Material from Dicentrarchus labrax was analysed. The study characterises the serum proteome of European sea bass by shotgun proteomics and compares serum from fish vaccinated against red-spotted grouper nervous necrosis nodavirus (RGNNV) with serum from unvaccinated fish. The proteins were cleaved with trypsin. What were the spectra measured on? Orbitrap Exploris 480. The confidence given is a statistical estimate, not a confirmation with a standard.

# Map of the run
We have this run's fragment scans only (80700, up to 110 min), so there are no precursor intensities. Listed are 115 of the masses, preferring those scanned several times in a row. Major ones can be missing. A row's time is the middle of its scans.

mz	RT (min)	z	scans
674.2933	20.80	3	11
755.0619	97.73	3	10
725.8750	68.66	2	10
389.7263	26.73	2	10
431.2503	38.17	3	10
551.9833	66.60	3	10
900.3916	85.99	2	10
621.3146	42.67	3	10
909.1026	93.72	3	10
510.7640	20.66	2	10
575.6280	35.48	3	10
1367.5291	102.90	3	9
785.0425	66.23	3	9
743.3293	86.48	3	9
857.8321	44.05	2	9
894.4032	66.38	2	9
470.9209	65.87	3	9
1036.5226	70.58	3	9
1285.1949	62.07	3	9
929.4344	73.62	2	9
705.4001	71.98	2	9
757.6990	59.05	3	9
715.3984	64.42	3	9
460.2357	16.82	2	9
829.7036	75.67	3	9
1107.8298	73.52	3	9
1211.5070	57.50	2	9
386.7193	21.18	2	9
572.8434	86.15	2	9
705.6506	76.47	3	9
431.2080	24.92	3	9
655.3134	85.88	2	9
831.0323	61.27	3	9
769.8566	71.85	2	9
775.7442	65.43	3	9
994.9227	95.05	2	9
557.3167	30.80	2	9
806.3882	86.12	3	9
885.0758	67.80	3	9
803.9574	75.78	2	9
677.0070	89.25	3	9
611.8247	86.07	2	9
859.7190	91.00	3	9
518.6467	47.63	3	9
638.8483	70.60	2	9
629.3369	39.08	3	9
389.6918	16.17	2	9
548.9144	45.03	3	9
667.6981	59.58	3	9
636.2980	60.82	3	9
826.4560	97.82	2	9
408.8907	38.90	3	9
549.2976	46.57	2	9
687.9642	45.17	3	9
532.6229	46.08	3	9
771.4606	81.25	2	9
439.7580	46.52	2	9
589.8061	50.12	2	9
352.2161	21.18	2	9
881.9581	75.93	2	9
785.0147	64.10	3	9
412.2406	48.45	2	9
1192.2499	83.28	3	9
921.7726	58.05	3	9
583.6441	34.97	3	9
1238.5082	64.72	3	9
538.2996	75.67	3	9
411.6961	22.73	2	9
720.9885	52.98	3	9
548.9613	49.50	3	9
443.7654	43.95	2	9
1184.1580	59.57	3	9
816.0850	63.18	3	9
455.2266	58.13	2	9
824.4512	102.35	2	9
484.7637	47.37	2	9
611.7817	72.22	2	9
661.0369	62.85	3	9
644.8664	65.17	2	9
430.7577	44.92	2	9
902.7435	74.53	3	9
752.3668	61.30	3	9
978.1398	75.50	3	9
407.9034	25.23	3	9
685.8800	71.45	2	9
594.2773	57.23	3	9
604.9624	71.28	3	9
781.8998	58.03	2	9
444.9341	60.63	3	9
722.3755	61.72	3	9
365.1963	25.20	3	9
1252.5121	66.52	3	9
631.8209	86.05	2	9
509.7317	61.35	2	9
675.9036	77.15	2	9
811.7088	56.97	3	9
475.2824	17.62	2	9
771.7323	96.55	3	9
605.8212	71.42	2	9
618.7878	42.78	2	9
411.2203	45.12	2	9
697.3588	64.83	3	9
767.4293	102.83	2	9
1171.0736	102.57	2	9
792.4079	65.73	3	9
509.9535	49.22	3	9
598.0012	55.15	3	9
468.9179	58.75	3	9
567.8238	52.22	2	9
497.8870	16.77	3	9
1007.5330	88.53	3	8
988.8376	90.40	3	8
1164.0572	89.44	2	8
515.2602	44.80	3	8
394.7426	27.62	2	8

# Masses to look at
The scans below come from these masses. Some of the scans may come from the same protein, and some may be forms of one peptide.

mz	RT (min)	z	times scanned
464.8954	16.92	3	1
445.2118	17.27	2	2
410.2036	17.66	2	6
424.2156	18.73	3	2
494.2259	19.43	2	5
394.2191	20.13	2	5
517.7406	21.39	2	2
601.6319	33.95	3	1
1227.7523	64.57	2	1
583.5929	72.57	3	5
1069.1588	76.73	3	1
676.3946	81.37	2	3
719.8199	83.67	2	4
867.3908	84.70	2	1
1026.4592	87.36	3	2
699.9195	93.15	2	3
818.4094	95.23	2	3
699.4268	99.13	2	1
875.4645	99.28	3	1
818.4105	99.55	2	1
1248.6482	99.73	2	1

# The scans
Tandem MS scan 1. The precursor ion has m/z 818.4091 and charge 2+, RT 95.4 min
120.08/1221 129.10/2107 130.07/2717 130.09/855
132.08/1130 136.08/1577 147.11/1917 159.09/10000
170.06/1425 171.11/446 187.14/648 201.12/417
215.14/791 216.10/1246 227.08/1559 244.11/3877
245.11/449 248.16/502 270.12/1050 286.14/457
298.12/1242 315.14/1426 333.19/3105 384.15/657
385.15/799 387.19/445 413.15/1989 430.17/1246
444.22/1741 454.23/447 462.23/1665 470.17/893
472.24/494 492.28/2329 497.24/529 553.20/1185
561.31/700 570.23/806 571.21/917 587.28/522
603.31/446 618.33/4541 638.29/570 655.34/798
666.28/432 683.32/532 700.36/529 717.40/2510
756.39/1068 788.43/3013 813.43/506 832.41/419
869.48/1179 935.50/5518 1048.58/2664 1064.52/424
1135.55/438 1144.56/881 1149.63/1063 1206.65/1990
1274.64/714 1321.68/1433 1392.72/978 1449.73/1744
ID: WGADGTIFAVGVEWK
Probability correct: 99%
Identified fragments:
120.08  immonium F
129.10  y1-H2O
130.09  y1-NH3
147.11  y1
159.09  immonium W
171.11  AV internal
187.14  TI-CO internal
215.14  TI internal
244.11  b2
286.14  GVE internal
315.14  b3
333.19  y2
387.19  DGTI internal
430.17  b4
444.22  y3-H2O
462.23  y3
561.31  y4
570.23  b6-H2O
618.33  y5
683.32  b7-H2O
700.36  y6-NH3
717.40  y6
788.43  y7
935.50  y8
1048.58  y9
1149.63  y10
1206.65  y11
1321.68  y12
1392.72  y13
1449.73  y14
Probably mixed in: IKDDIDISTGLGDEILTYPFTK/3 at m/z 818.76, with y2 248.16, y4 492.28, y5 655.34, y6 756.39, b7 813.43, y7 869.48

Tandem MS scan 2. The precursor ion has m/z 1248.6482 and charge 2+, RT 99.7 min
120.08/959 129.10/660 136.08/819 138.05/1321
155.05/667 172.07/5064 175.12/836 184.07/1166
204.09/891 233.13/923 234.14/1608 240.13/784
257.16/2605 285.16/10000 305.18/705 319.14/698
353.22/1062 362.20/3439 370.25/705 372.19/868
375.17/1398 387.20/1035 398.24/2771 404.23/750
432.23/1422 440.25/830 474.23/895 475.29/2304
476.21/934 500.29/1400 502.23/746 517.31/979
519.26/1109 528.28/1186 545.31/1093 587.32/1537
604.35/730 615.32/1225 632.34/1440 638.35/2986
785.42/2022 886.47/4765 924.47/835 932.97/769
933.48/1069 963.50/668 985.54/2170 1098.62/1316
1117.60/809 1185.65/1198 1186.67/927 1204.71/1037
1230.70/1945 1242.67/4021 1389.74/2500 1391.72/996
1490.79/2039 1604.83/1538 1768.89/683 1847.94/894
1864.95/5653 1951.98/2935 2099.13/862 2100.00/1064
ID: GNILFSPYNTFGSLVTFYLGASK
Probability correct: 99%
Identified fragments:
120.08  immonium F
129.10  y1-H2O
136.08  immonium Y
155.05  b2-NH3
172.07  b2
234.14  y2
257.16  a3
285.16  b3
305.18  y3
362.20  y4
370.25  a4
375.17  PYN internal
398.24  b4
475.29  y5
476.21  PYNT internal
517.31  a5
528.28  b5-NH3
545.31  b5
604.35  a6
615.32  b6-NH3
632.34  b6
638.35  y6
785.42  y7
886.47  y8
924.47  y17-NH3++
932.97  y17++
933.48  y17++ iso1
985.54  y9
1098.62  y10
1185.65  y11
1242.67  y12
1389.74  y13
1490.79  y14
1604.83  y15
1864.95  y17
1951.98  y18

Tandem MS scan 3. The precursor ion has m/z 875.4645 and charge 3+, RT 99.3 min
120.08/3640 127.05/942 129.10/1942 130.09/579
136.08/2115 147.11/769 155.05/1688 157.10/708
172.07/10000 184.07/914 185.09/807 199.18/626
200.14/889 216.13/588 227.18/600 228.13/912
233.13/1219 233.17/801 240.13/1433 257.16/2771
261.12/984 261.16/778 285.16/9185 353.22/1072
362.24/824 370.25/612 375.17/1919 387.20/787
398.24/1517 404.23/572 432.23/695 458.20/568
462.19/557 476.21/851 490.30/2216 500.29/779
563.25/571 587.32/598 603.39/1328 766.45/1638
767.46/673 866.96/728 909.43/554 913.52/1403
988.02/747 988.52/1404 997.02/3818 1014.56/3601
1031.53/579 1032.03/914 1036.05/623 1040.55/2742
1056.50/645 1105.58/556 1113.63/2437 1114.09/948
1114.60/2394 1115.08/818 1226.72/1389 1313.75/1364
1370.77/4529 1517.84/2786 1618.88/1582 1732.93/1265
Against scan 2, this peptide measures about 128.09 Da heavier. Recurring here: scan 2's b2, b3 and b4. Moved by the same mass: that scan's y2 to 362.24 (y3 here), y4 to 490.30 (y5 here), y5 to 603.39 (y6 here), y6 to 766.45 (y7 here), y7 to 913.52 (y8 here).
ID: GNILFSPYNTFGSLVTFYLGASKK
Probability correct: 99%
Identified fragments:
120.08  immonium F
129.10  y1-H2O
130.09  y1-NH3
136.08  immonium Y
147.11  y1
155.05  b2-NH3
157.10  SP-CO internal
172.07  b2
185.09  SP internal
199.18  IL-CO internal
200.14  NI-CO internal
216.13  SK internal
227.18  IL internal
228.13  NI internal
233.13  PY-CO internal
233.17  LF-CO internal
257.16  a3
261.12  PY internal
261.16  LF internal
285.16  b3
362.24  y3
370.25  a4
375.17  PYN internal
398.24  b4
476.21  PYNT internal
490.30  y5
603.39  y6
766.45  y7
866.96  y16++
913.52  y8
988.02  y18-H2O++
988.52  y18-NH3++
997.02  y18++
1014.56  y9
1031.53  y19-H2O++
1032.03  y19-NH3++
1040.55  y19++
1105.58  y20-NH3++
1113.63  y10
1114.09  y20++
1226.72  y11
1313.75  y12
1370.77  y13
1517.84  y14
1618.88  y15
1732.93  y16

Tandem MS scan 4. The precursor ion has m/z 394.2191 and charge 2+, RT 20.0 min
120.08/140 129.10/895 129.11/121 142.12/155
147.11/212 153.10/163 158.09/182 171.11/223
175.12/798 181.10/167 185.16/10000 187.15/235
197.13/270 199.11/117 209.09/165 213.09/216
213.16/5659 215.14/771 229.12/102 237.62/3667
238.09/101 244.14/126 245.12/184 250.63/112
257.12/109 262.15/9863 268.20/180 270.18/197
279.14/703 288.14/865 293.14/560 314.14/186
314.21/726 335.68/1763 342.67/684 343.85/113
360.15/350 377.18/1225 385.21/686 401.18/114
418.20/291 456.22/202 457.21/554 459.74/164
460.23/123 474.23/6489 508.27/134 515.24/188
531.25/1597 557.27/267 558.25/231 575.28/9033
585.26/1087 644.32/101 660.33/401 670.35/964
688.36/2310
ID: VLTPDSR
Probability correct: 99%
Identified fragments:
129.11  immonium R
158.09  y1-NH3
171.11  TP-CO internal
175.12  y1
181.10  TP-H2O internal
185.16  a2
187.15  LT-CO internal
197.13  LT-H2O internal
199.11  TP internal
213.09  PD internal
213.16  b2
215.14  LT internal
237.62  y4++
244.14  y2-H2O
245.12  y2-NH3
262.15  y2
279.14  y5-H2O++
288.14  y5++
314.21  b3
335.68  y6-H2O++
360.15  y3-NH3
377.18  y3
385.21  p-H2O++
456.22  y4-H2O
457.21  y4-NH3
474.23  y4
508.27  b5-H2O
557.27  y5-H2O
558.25  y5-NH3
575.28  y5
670.35  y6-H2O
688.36  y6

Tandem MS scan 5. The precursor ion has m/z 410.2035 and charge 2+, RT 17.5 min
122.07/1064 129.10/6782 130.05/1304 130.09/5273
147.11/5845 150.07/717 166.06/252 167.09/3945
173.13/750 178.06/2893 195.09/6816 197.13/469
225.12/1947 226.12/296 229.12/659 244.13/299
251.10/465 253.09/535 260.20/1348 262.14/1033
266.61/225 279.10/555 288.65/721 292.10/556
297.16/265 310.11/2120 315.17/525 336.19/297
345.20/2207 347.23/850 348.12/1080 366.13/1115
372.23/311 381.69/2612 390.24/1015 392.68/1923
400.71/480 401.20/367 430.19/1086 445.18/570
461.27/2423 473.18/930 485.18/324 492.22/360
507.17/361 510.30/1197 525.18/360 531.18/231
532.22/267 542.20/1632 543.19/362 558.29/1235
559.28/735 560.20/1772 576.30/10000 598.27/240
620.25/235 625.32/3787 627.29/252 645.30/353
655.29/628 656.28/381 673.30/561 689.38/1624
ID: GHDYSLK
Probability correct: 99%
Identified fragments:
129.10  y1-H2O
130.09  y1-NH3
147.11  y1
167.09  a2
195.09  b2
251.10  YS internal
253.09  HD internal
260.20  y2
279.10  DY internal
292.10  b3-H2O
310.11  b3
347.23  y3
348.12  DYS-H2O internal
366.13  DYS internal
381.69  y6++
401.20  p-H2O++
445.18  a4
473.18  b4
510.30  y4
542.20  b5-H2O
625.32  y5
655.29  b6-H2O

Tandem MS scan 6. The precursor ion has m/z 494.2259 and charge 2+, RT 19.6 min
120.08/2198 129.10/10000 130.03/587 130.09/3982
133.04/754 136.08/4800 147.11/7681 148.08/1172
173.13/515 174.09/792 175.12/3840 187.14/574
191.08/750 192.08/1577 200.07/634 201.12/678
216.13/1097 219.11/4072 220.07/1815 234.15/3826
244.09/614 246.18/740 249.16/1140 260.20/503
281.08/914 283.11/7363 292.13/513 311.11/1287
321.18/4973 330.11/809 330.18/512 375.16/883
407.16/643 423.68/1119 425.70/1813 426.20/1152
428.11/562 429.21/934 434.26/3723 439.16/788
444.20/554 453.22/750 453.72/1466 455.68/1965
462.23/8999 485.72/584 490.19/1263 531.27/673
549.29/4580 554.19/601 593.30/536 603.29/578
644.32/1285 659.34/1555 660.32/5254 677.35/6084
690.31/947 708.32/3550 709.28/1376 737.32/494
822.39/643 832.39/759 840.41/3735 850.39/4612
ID: M[Oxidation]YQDLSSK
Probability correct: 99%
Identified fragments:
129.10  y1-H2O
130.09  y1-NH3
136.08  immonium Y
147.11  y1
173.13  LS-CO internal
201.12  LS internal
216.13  y2-H2O
234.15  y2
244.09  QD internal
283.11  a2
292.13  YQ internal
311.11  b2
321.18  y3
375.16  b3-CH4SO
407.16  YQD internal
434.26  y4
439.16  b3
462.23  p-CH4SO++
485.72  p-NH3++
490.19  b4-CH4SO
549.29  y5
554.19  b4
659.34  y6-H2O
660.32  y6-NH3
677.35  y6
690.31  b6-CH4SO
840.41  y7

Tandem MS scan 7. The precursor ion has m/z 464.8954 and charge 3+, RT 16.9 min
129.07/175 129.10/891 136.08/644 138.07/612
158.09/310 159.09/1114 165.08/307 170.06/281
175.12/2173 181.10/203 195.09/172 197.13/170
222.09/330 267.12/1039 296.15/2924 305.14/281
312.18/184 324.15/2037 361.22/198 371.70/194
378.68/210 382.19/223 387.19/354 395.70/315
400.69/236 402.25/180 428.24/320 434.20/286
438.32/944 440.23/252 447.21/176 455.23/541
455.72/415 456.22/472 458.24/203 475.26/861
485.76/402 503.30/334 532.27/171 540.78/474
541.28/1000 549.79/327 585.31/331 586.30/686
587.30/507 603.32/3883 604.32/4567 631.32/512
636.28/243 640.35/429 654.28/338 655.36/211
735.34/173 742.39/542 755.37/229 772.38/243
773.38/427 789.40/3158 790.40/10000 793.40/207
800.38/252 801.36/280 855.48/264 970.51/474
ID: MYQDLSSKQHR
Probability correct: 99%
Identified fragments:
136.08  immonium Y
158.09  y1-NH3
175.12  y1
267.12  a2
312.18  y2
371.70  y6++
428.24  y7++
440.23  y3
485.76  y8++
540.78  y9-H2O++
541.28  y9-NH3++
549.79  y9++
631.32  y10++
655.36  y5
742.39  y6
855.48  y7
970.51  y8

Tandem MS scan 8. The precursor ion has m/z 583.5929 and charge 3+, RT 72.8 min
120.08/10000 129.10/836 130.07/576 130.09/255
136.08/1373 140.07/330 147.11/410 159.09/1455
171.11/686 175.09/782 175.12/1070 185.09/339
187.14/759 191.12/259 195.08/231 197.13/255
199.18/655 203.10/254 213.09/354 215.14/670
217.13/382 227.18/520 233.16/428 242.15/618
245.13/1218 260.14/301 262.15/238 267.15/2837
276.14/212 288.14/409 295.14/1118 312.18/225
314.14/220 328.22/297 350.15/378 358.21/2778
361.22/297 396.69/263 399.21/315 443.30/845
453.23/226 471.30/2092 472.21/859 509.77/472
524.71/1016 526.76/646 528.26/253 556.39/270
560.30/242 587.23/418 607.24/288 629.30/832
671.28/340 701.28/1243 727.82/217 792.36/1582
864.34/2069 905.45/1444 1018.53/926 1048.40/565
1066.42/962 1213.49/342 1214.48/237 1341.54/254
ID: FFLGAFW[Oxidation]YNDC[Carbamidomethyl]HR
Probability correct: 90%
Identified fragments:
120.08  immonium F
136.08  immonium Y
159.09  immonium W
171.11  LG internal
175.12  y1
242.15  LGA internal
267.15  a2
276.14  GAF internal
295.14  b2
312.18  y2
350.15  FW[Oxidation] internal
472.21  y3
524.71  y7-H2O++
587.23  y4
607.24  y8++
671.28  y10++
701.28  y5
727.82  y11++
864.34  y6
1048.40  y7-H2O
1066.42  y7
1213.49  y8
1341.54  y10

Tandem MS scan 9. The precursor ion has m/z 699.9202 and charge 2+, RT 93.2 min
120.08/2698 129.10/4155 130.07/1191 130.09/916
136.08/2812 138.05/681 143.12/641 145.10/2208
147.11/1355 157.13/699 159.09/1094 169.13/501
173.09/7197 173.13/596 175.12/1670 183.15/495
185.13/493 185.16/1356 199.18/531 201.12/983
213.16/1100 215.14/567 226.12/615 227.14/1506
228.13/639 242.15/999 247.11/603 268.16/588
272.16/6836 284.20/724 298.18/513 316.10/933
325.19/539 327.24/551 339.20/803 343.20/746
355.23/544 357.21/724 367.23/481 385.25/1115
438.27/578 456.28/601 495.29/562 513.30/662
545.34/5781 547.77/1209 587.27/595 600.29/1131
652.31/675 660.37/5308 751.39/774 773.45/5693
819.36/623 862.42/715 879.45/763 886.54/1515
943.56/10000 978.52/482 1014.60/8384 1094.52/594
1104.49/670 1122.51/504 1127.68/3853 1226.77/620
ID: TAVLAGLLN[Deamidated]SLGLR
Probability correct: 99%
Identified fragments:
145.10  a2
157.13  LA-CO internal
173.09  b2
173.13  SL-CO internal
175.12  y1
185.13  LA internal
185.16  VL-CO internal
201.12  SL internal
213.16  VL internal
242.15  LAG internal
272.16  b3
284.20  AVL internal
355.23  AVLA internal
367.23  b4-H2O
385.25  b4
438.27  b5-H2O
456.28  b5
495.29  b6-H2O
513.30  b6
545.34  y5
660.37  y6
773.45  y7
886.54  y8
943.56  y9
1014.60  y10
1127.68  y11

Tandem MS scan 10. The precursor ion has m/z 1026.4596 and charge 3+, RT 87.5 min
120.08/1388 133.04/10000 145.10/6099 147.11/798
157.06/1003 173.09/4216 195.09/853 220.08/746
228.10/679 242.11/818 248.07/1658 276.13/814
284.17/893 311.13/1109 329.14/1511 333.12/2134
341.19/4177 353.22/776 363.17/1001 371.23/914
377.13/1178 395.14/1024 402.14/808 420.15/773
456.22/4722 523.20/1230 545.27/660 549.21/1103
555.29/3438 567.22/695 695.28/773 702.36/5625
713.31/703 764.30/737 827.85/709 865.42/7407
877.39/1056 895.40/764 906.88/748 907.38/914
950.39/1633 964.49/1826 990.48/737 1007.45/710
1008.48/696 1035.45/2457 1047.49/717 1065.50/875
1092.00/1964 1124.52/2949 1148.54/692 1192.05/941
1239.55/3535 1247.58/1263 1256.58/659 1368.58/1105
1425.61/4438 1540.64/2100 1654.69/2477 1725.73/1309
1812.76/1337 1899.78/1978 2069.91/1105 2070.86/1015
ID: TAC[Carbamidomethyl]SFQSLLGLSSANDGEDC[Carbamidomethyl]VYFVDGHK
Probability correct: 99%
Identified fragments:
120.08  immonium F
133.04  immonium C(cam)
145.10  a2
147.11  y1
173.09  b2
195.09  GH internal
220.08  C[Carbamidomethyl]S-CO internal
248.07  C[Carbamidomethyl]S internal
276.13  FQ internal
284.17  y2
333.12  b3
341.19  y3
363.17  SFQ internal
371.23  SLLG internal
377.13  C[Carbamidomethyl]SF-H2O internal
395.14  C[Carbamidomethyl]SF internal
402.14  b4-H2O
420.15  b4
456.22  y4
523.20  C[Carbamidomethyl]SFQ internal
549.21  b5-H2O
555.29  y5
567.22  b5
695.28  b6
702.36  y6
713.31  y12++
764.30  b7-H2O
827.85  y14++
865.42  y7
877.39  b8-H2O
895.40  b8
906.88  y16++
907.38  y16++ iso1
950.39  y17++
964.49  y8
990.48  b9-H2O
1008.48  b9
1035.45  y19++
1047.49  b10-H2O
1065.50  b10
1092.00  y20++
1124.52  y9
1148.54  y21++
1192.05  y22++
1239.55  y10
1247.58  y23-NH3++
1368.58  y11
1425.61  y12
1540.64  y13
1654.69  y14
1725.73  y15
1812.76  y16
1899.78  y17
2069.91  y19

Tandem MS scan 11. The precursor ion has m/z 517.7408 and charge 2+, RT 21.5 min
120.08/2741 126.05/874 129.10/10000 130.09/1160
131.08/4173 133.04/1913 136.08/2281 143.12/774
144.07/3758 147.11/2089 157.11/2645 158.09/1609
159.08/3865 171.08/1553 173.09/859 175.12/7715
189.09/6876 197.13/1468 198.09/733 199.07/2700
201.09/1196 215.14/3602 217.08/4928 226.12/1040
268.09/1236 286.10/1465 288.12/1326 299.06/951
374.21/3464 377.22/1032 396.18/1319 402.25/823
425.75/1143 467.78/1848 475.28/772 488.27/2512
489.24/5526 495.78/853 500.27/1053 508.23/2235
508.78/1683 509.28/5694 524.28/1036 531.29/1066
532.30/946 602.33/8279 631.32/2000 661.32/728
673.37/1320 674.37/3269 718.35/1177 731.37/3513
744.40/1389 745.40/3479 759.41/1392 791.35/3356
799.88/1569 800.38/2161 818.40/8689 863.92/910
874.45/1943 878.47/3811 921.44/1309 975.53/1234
ID: DTSELDAQR
Probability correct: 99%
Identified fragments:
157.11  y1-H2O
158.09  y1-NH3
175.12  y1
189.09  a2
199.07  b2-H2O
217.08  b2
286.10  b3-H2O
374.21  y3
489.24  y4
602.33  y5
731.37  y6
800.38  y7-H2O
818.40  y7

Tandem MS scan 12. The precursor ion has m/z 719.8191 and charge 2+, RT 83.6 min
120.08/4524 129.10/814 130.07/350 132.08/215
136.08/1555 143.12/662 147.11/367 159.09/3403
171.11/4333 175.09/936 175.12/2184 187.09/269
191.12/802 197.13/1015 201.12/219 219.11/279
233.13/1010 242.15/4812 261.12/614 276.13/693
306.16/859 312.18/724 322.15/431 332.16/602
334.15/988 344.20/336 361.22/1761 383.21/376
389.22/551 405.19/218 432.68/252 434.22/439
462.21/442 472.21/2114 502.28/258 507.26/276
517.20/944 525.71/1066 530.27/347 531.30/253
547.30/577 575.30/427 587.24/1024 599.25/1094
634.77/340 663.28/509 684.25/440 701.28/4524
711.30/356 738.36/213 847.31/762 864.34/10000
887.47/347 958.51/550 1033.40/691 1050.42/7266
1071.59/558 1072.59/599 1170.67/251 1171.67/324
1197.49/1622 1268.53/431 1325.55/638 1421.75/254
Relative to scan 8, this peptide measures about 310.13 Da lighter. The peaks in common include that scan's y1, y2, y3, y4, y5 and y6.
ID: LGAFWYNDC[Carbamidomethyl]HR
Probability correct: 99%
Identified fragments:
120.08  immonium F
136.08  immonium Y
143.12  a2
159.09  immonium W
171.11  b2
175.12  y1
191.12  AF-CO internal
219.11  AF internal
242.15  b3
276.13  GAF internal
306.16  FW-CO internal
312.18  y2
334.15  FW internal
361.22  a4
389.22  b4
405.19  AFW internal
432.68  y6++
462.21  GAFW internal
472.21  y3
517.20  y7-NH3++
525.71  y7++
547.30  a5
575.30  b5
587.24  y4
599.25  y8++
634.77  y9++
663.28  y10++
684.25  y5-NH3
701.28  y5
711.30  p-NH3++
738.36  b6
847.31  y6-NH3
864.34  y6
1033.40  y7-NH3
1050.42  y7
1197.49  y8
1268.53  y9
1325.55  y10

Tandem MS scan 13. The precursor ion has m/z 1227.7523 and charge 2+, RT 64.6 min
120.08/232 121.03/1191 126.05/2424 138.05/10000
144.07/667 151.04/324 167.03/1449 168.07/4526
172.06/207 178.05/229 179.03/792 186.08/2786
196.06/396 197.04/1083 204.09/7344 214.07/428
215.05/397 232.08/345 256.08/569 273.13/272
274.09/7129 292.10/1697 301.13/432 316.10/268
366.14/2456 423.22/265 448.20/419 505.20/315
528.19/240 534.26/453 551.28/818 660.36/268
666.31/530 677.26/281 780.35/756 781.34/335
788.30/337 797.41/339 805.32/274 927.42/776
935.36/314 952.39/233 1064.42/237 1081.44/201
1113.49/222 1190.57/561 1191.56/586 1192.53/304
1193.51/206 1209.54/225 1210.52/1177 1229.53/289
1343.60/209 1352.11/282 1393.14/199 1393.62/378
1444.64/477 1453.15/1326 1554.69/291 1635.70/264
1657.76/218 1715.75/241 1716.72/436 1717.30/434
ID: no confident match

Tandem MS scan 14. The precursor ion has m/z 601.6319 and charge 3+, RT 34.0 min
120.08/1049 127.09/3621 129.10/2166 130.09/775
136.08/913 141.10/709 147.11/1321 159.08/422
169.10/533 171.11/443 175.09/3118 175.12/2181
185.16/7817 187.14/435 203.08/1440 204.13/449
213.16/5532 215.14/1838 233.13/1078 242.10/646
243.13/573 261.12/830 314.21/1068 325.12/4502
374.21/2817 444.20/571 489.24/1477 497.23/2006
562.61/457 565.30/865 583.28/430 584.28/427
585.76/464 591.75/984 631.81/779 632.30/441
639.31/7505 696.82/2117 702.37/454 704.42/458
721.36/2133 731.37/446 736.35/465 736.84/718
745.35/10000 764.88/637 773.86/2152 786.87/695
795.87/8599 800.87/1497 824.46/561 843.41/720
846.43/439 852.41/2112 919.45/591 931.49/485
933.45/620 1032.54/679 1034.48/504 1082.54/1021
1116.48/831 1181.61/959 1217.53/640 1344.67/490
Against scan 11, the neutral mass is about 768.41 Da heavier. Shared peaks include that scan's y1, y3, y4 and y6.
ID: VLTPDSRDTSELDAQR
Probability correct: 99%
Identified fragments:
175.12  y1
185.16  a2
187.14  LT-CO internal
213.16  b2
215.14  LT internal
243.13  EL internal
314.21  b3
374.21  y3
489.24  y4
497.23  y13+++
639.31  y11++
696.82  y12++
731.37  y6
736.35  y13-H2O++
736.84  y13-NH3++
745.35  y13++
786.87  y14-H2O++
795.87  y14++
843.41  y15-H2O++
852.41  y15++
919.45  y8
1034.48  y9

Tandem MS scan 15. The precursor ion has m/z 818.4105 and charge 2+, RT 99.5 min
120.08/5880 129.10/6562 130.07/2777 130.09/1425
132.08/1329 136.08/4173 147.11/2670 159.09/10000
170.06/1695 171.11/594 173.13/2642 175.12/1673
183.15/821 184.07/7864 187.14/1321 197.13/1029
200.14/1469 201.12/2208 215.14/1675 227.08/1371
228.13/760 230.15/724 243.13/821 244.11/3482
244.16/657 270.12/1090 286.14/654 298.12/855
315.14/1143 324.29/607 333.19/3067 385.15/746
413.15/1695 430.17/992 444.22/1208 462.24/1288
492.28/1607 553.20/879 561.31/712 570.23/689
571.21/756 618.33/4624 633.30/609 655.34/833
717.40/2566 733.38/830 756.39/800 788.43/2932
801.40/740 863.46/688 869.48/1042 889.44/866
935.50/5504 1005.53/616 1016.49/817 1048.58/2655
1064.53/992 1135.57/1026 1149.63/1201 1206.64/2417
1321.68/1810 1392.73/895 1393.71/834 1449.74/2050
Same precursor as scan 1, but 4 min later. Recurring here: that scan's y7, y8, y9, y10, y11, y12, y13 and y14.
ID: WGADGTIFAVGVEWK
Probability correct: 99%
Identified fragments:
120.08  immonium F
129.10  y1-H2O
130.09  y1-NH3
147.11  y1
159.09  immonium W
171.11  AV internal
187.14  TI-CO internal
197.13  TI-H2O internal
215.14  TI internal
228.13  AVG internal
244.11  b2
286.14  GVE internal
315.14  b3
333.19  y2
430.17  b4
444.22  y3-H2O
462.24  y3
561.31  y4
570.23  b6-H2O
618.33  y5
717.40  y6
788.43  y7
935.50  y8
1048.58  y9
1149.63  y10
1206.64  y11
1321.68  y12
1392.73  y13
1449.74  y14

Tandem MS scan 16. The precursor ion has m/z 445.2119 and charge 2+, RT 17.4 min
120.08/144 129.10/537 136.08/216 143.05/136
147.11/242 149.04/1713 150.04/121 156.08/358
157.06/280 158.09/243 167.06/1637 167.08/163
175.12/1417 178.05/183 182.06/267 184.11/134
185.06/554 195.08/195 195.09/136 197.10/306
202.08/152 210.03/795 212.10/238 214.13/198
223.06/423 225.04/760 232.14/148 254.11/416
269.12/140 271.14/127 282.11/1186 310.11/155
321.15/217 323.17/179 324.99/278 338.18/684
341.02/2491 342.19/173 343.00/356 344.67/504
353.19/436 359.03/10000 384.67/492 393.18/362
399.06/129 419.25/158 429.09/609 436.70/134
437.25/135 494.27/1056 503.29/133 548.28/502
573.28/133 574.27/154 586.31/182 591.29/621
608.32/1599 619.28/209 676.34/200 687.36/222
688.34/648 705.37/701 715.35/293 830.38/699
ID: SN[Ammonia-loss]PNGVYR
Probability correct: 75%
Identified fragments:
136.08  immonium Y
157.06  a2
158.09  y1-NH3
175.12  y1
185.06  b2
254.11  a3
269.12  PNG internal
271.14  NGV internal
282.11  b3
321.15  y2-NH3
338.18  y2
344.67  y6-NH3++
353.19  y6++
393.18  y7-NH3++
436.70  p-NH3++
437.25  y3
494.27  y4
591.29  y5-NH3
608.32  y5
688.34  y6-NH3
705.37  y6

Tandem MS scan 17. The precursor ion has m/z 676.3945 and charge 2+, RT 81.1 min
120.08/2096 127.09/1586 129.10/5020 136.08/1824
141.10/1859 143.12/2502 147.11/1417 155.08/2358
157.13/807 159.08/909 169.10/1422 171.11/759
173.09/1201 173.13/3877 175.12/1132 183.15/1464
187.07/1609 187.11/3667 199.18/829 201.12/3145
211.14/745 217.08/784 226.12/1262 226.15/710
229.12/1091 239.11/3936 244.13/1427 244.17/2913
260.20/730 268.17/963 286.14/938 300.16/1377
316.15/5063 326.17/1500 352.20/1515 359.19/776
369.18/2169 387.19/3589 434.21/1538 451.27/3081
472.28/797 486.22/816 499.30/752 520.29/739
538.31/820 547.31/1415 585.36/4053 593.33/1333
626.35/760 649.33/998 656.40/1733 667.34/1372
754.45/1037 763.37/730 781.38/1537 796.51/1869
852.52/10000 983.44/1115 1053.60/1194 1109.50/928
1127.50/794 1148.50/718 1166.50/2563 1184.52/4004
ID: SLN[Deamidated]ALPVAPLDIK
Probability correct: 99%
Identified fragments:
129.10  y1-H2O
147.11  y1
173.13  a2
201.12  b2
260.20  y2
268.17  PVA internal
300.16  LN[Deamidated]A internal
316.15  b3
326.17  PLD internal
359.19  a4
369.18  b4-H2O
387.19  b4
585.36  y5
593.33  PVAPLD internal
656.40  y6
852.52  y8

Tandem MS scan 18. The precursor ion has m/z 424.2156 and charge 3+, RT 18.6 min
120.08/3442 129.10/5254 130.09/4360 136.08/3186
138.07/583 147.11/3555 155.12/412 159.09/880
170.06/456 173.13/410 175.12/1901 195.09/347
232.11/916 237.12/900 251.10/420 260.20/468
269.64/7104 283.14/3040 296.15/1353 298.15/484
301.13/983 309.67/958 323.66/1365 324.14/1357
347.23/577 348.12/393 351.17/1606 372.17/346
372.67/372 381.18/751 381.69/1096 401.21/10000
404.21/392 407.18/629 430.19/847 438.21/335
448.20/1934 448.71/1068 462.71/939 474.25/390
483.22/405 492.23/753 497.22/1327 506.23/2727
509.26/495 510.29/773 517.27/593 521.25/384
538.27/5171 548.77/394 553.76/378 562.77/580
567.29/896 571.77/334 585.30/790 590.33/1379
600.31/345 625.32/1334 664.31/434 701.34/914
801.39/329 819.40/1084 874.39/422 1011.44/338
Relative to scan 5, the neutral mass is about 451.23 Da heavier. Shared peaks include scan 5's y1, y2, y3, y4, y5 and y6++.
ID: HWKGHDYSLK
Probability correct: 99%
Identified fragments:
129.10  y1-H2O
130.09  y1-NH3
136.08  immonium Y
147.11  y1
159.09  immonium W
260.20  y2
296.15  a2
323.66  b5++
324.14  b2
347.23  y3
372.17  b6-H2O++
381.18  b6++
381.69  y6++
462.71  b7++
474.25  y8++
497.22  b8-H2O++
506.23  b8++
509.26  b4
510.29  y4
553.76  b9-H2O++
562.77  b9++
567.29  y9++
625.32  y5
801.39  y7-H2O
819.40  y7
1011.44  b8

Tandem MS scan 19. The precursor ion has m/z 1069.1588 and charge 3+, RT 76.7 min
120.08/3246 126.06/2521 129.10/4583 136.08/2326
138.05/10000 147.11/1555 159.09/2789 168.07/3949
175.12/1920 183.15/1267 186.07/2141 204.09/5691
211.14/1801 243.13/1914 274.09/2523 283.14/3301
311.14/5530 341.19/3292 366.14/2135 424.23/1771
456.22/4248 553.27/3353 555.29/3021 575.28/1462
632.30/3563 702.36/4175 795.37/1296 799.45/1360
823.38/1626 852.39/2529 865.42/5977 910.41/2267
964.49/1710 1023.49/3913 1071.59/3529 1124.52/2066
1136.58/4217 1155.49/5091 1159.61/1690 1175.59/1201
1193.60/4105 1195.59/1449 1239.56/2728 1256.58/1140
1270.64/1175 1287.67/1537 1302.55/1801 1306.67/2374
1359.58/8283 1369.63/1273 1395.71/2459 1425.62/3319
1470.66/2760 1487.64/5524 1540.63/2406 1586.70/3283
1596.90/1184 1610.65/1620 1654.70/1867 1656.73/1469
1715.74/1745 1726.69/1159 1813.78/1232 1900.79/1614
Relative to scan 10, the neutral mass is about 128.10 Da heavier. Recurring here: that scan's y6, y7, y8, y9, y10, y12, y13 and y14. Shifted by that mass: that scan's b6 to 823.38 (b7 here), b8 to 1023.49 (b9 here), b9 to 1136.58 (b10 here), b10 to 1193.60 (b11 here).
ID: KTAC[Carbamidomethyl]SFQSLLGLSSANDGEDC[Carbamidomethyl]VYFVDGHK
Probability correct: 99%
Identified fragments:
120.08  immonium F
129.10  y1-H2O
136.08  immonium Y
147.11  y1
341.19  y3
456.22  y4
555.29  y5
702.36  y6
823.38  b7
865.42  y7
910.41  b8
964.49  y8
1023.49  b9
1124.52  y9
1136.58  b10
1175.59  b11-H2O
1193.60  b11
1239.56  y10
1306.67  b12
1425.62  y12
1540.63  y13
1654.70  y14

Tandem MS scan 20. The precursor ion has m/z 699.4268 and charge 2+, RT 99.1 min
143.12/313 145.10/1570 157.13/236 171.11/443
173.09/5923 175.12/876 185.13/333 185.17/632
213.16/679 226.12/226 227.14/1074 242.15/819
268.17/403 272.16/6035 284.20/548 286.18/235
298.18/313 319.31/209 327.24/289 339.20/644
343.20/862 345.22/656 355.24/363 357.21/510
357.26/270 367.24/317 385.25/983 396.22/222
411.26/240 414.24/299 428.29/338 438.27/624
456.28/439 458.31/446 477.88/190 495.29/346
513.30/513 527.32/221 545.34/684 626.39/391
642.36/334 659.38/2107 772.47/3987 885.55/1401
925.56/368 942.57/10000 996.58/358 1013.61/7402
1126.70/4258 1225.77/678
Compared with scan 9, the neutral mass is about 0.99 Da lighter. Shared peaks include scan 9's b2, b3, b4, b5, b6, y1 and y5. Shifted by that mass: scan 9's y6 to 659.38, y7 to 772.47, y8 to 885.55, y9 to 942.57, y10 to 1013.61.
ID: TAVLAGLLNSLGLR
Probability correct: 99%
Identified fragments:
143.12  AV-CO internal
145.10  a2
157.13  LA-CO internal
171.11  AV internal
173.09  b2
175.12  y1
185.13  LA internal
185.17  VL-CO internal
213.16  VL internal
242.15  LAG internal
272.16  b3
284.20  AVL internal
345.22  y3
355.24  AVLA internal
367.24  b4-H2O
385.25  b4
428.29  a5
438.27  b5-H2O
456.28  b5
458.31  y4
495.29  b6-H2O
513.30  b6
545.34  y5
626.39  b7
642.36  y6-NH3
659.38  y6
772.47  y7
885.55  y8
942.57  y9
996.58  y10-NH3
1013.61  y10
1126.70  y11
1225.77  y12

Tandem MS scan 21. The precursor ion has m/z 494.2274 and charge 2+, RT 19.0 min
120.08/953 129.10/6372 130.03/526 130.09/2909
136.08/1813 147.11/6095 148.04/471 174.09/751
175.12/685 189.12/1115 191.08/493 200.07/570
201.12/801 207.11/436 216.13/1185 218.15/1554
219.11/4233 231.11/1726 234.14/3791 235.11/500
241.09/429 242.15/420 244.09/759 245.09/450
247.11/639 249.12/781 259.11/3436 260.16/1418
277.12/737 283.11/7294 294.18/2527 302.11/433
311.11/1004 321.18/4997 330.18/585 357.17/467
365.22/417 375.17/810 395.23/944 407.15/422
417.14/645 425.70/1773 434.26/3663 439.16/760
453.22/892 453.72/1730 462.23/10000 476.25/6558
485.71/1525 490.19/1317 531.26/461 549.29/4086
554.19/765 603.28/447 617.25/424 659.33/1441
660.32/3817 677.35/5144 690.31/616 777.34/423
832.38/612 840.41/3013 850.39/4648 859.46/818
The same precursor as scan 6. Recurring here: scan 6's b4, y1, y2, y3, y4, y5, y6 and y7.
ID: M[Oxidation]YQDLSSK
Probability correct: 99%
Identified fragments:
129.10  y1-H2O
130.09  y1-NH3
136.08  immonium Y
147.11  y1
201.12  LS internal
216.13  y2-H2O
234.14  y2
244.09  QD internal
247.11  b2-CH4SO
283.11  a2
311.11  b2
321.18  y3
330.18  y6-H2O++
375.17  b3-CH4SO
434.26  y4
439.16  b3
462.23  p-CH4SO++
490.19  b4-CH4SO
549.29  y5
554.19  b4
603.28  b5-CH4SO
659.33  y6-H2O
660.32  y6-NH3
677.35  y6
690.31  b6-CH4SO
777.34  b7-CH4SO
840.41  y7

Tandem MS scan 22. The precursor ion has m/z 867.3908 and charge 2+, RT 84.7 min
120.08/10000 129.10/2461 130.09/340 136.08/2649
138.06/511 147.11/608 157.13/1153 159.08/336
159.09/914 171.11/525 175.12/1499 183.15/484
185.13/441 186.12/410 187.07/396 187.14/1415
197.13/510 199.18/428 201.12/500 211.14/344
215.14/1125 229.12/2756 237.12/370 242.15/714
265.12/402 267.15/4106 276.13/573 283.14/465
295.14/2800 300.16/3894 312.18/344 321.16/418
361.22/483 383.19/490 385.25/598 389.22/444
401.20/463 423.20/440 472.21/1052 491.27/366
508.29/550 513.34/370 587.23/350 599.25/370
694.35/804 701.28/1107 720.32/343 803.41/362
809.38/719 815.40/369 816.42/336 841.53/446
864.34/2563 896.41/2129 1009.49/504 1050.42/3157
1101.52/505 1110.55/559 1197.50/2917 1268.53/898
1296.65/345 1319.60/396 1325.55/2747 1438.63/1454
ID: FFLGAFWYNDC[Carbamidomethyl]HR via the M+1 peak
Probability correct: 99%
Identified fragments:
120.08  immonium F
136.08  immonium Y
159.09  immonium W
171.11  LG internal
175.12  y1
242.15  LGA internal
267.15  a2
276.13  GAF internal
295.14  b2
312.18  y2
389.22  FLGA internal
472.21  y3
587.23  y4
599.25  y8++
701.28  y5
864.34  y6
1050.42  y7
1197.50  y8
1268.53  y9
1325.55  y10
1438.63  y11

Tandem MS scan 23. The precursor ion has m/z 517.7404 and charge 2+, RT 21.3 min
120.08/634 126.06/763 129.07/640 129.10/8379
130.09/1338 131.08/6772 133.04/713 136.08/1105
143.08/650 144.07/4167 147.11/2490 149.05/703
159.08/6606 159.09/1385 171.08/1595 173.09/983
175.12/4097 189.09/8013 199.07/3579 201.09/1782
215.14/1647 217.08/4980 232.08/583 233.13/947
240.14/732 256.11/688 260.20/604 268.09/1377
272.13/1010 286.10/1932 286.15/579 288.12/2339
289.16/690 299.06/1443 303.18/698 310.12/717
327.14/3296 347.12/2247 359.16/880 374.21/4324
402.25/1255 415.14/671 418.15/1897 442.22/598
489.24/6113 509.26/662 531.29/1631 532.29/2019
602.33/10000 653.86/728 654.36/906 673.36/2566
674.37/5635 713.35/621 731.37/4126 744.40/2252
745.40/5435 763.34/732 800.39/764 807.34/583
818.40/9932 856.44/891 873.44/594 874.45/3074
The same precursor as scan 11 and at about the same time. The peaks in common include that scan's b2, y1, y3, y4, y5, y6 and y7.
ID: DTSELDAQR
Probability correct: 99%
Identified fragments:
175.12  y1
189.09  a2
199.07  b2-H2O
217.08  b2
286.10  b3-H2O
286.15  y2-NH3
303.18  y2
374.21  y3
415.14  b4-H2O
489.24  y4
602.33  y5
731.37  y6
800.39  y7-H2O
818.40  y7

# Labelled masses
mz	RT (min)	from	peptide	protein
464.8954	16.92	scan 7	MYQDLSSKQHR	agt
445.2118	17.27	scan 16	SN[Ammonia-loss]PNGVYR (uncertain)	Fibrinogen C-terminal domain-containing protein (A0A8C4DSV2), if the peptide is right
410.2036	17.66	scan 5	GHDYSLK	Fibrinogen C-terminal domain-containing protein (A0A8C4DSV2)
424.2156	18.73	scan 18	HWKGHDYSLK	Fibrinogen C-terminal domain-containing protein (A0A8C4DSV2)
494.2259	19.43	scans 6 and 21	M[Oxidation]YQDLSSK	agt
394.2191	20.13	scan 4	VLTPDSR	agt
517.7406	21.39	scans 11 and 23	DTSELDAQR	agt
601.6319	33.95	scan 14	VLTPDSRDTSELDAQR	agt
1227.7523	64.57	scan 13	no label	-
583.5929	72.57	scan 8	FFLGAFW[Oxidation]YNDC[Carbamidomethyl]HR	Fibrinogen C-terminal domain-containing protein (A0A8C4DSV2)
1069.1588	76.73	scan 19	KTAC[Carbamidomethyl]SFQSLLGLSSANDGEDC[Carbamidomethyl]VYFVDGHK	agt
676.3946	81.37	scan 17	SLN[Deamidated]ALPVAPLDIK	agt
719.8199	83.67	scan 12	LGAFWYNDC[Carbamidomethyl]HR	Fibrinogen C-terminal domain-containing protein (A0A8C4DSV2)
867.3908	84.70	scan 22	FFLGAFWYNDC[Carbamidomethyl]HR via the M+1 peak	Fibrinogen C-terminal domain-containing protein (A0A8C4DSV2)
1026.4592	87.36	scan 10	TAC[Carbamidomethyl]SFQSLLGLSSANDGEDC[Carbamidomethyl]VYFVDGHK	agt
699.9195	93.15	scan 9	TAVLAGLLN[Deamidated]SLGLR	agt
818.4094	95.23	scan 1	WGADGTIFAVGVEWK	Fibrinogen C-terminal domain-containing protein (A0A8C4DSV2)
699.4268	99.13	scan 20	TAVLAGLLNSLGLR	agt
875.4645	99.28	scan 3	GNILFSPYNTFGSLVTFYLGASKK	agt
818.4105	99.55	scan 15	WGADGTIFAVGVEWK	Fibrinogen C-terminal domain-containing protein (A0A8C4DSV2)
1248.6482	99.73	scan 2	GNILFSPYNTFGSLVTFYLGASK	agt

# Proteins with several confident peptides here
- Scans 1, 5, 8, 12, 15, 18 and 22: 5 peptides of Fibrinogen C-terminal domain-containing protein (LOC127374614, A0A8C4DSV2). These scans cover residues 212-224 and 233-257 of its 267 residues. Scan 16 may belong here too.
- Scans 2, 3, 4, 6, 7, 9, 10, 11, 14, 17, 19, 20, 21 and 23: 11 peptides of Angiotensinogen (agt, A0A8C4E112). These scans cover residues 50-78 and 85-161 of its 462 residues.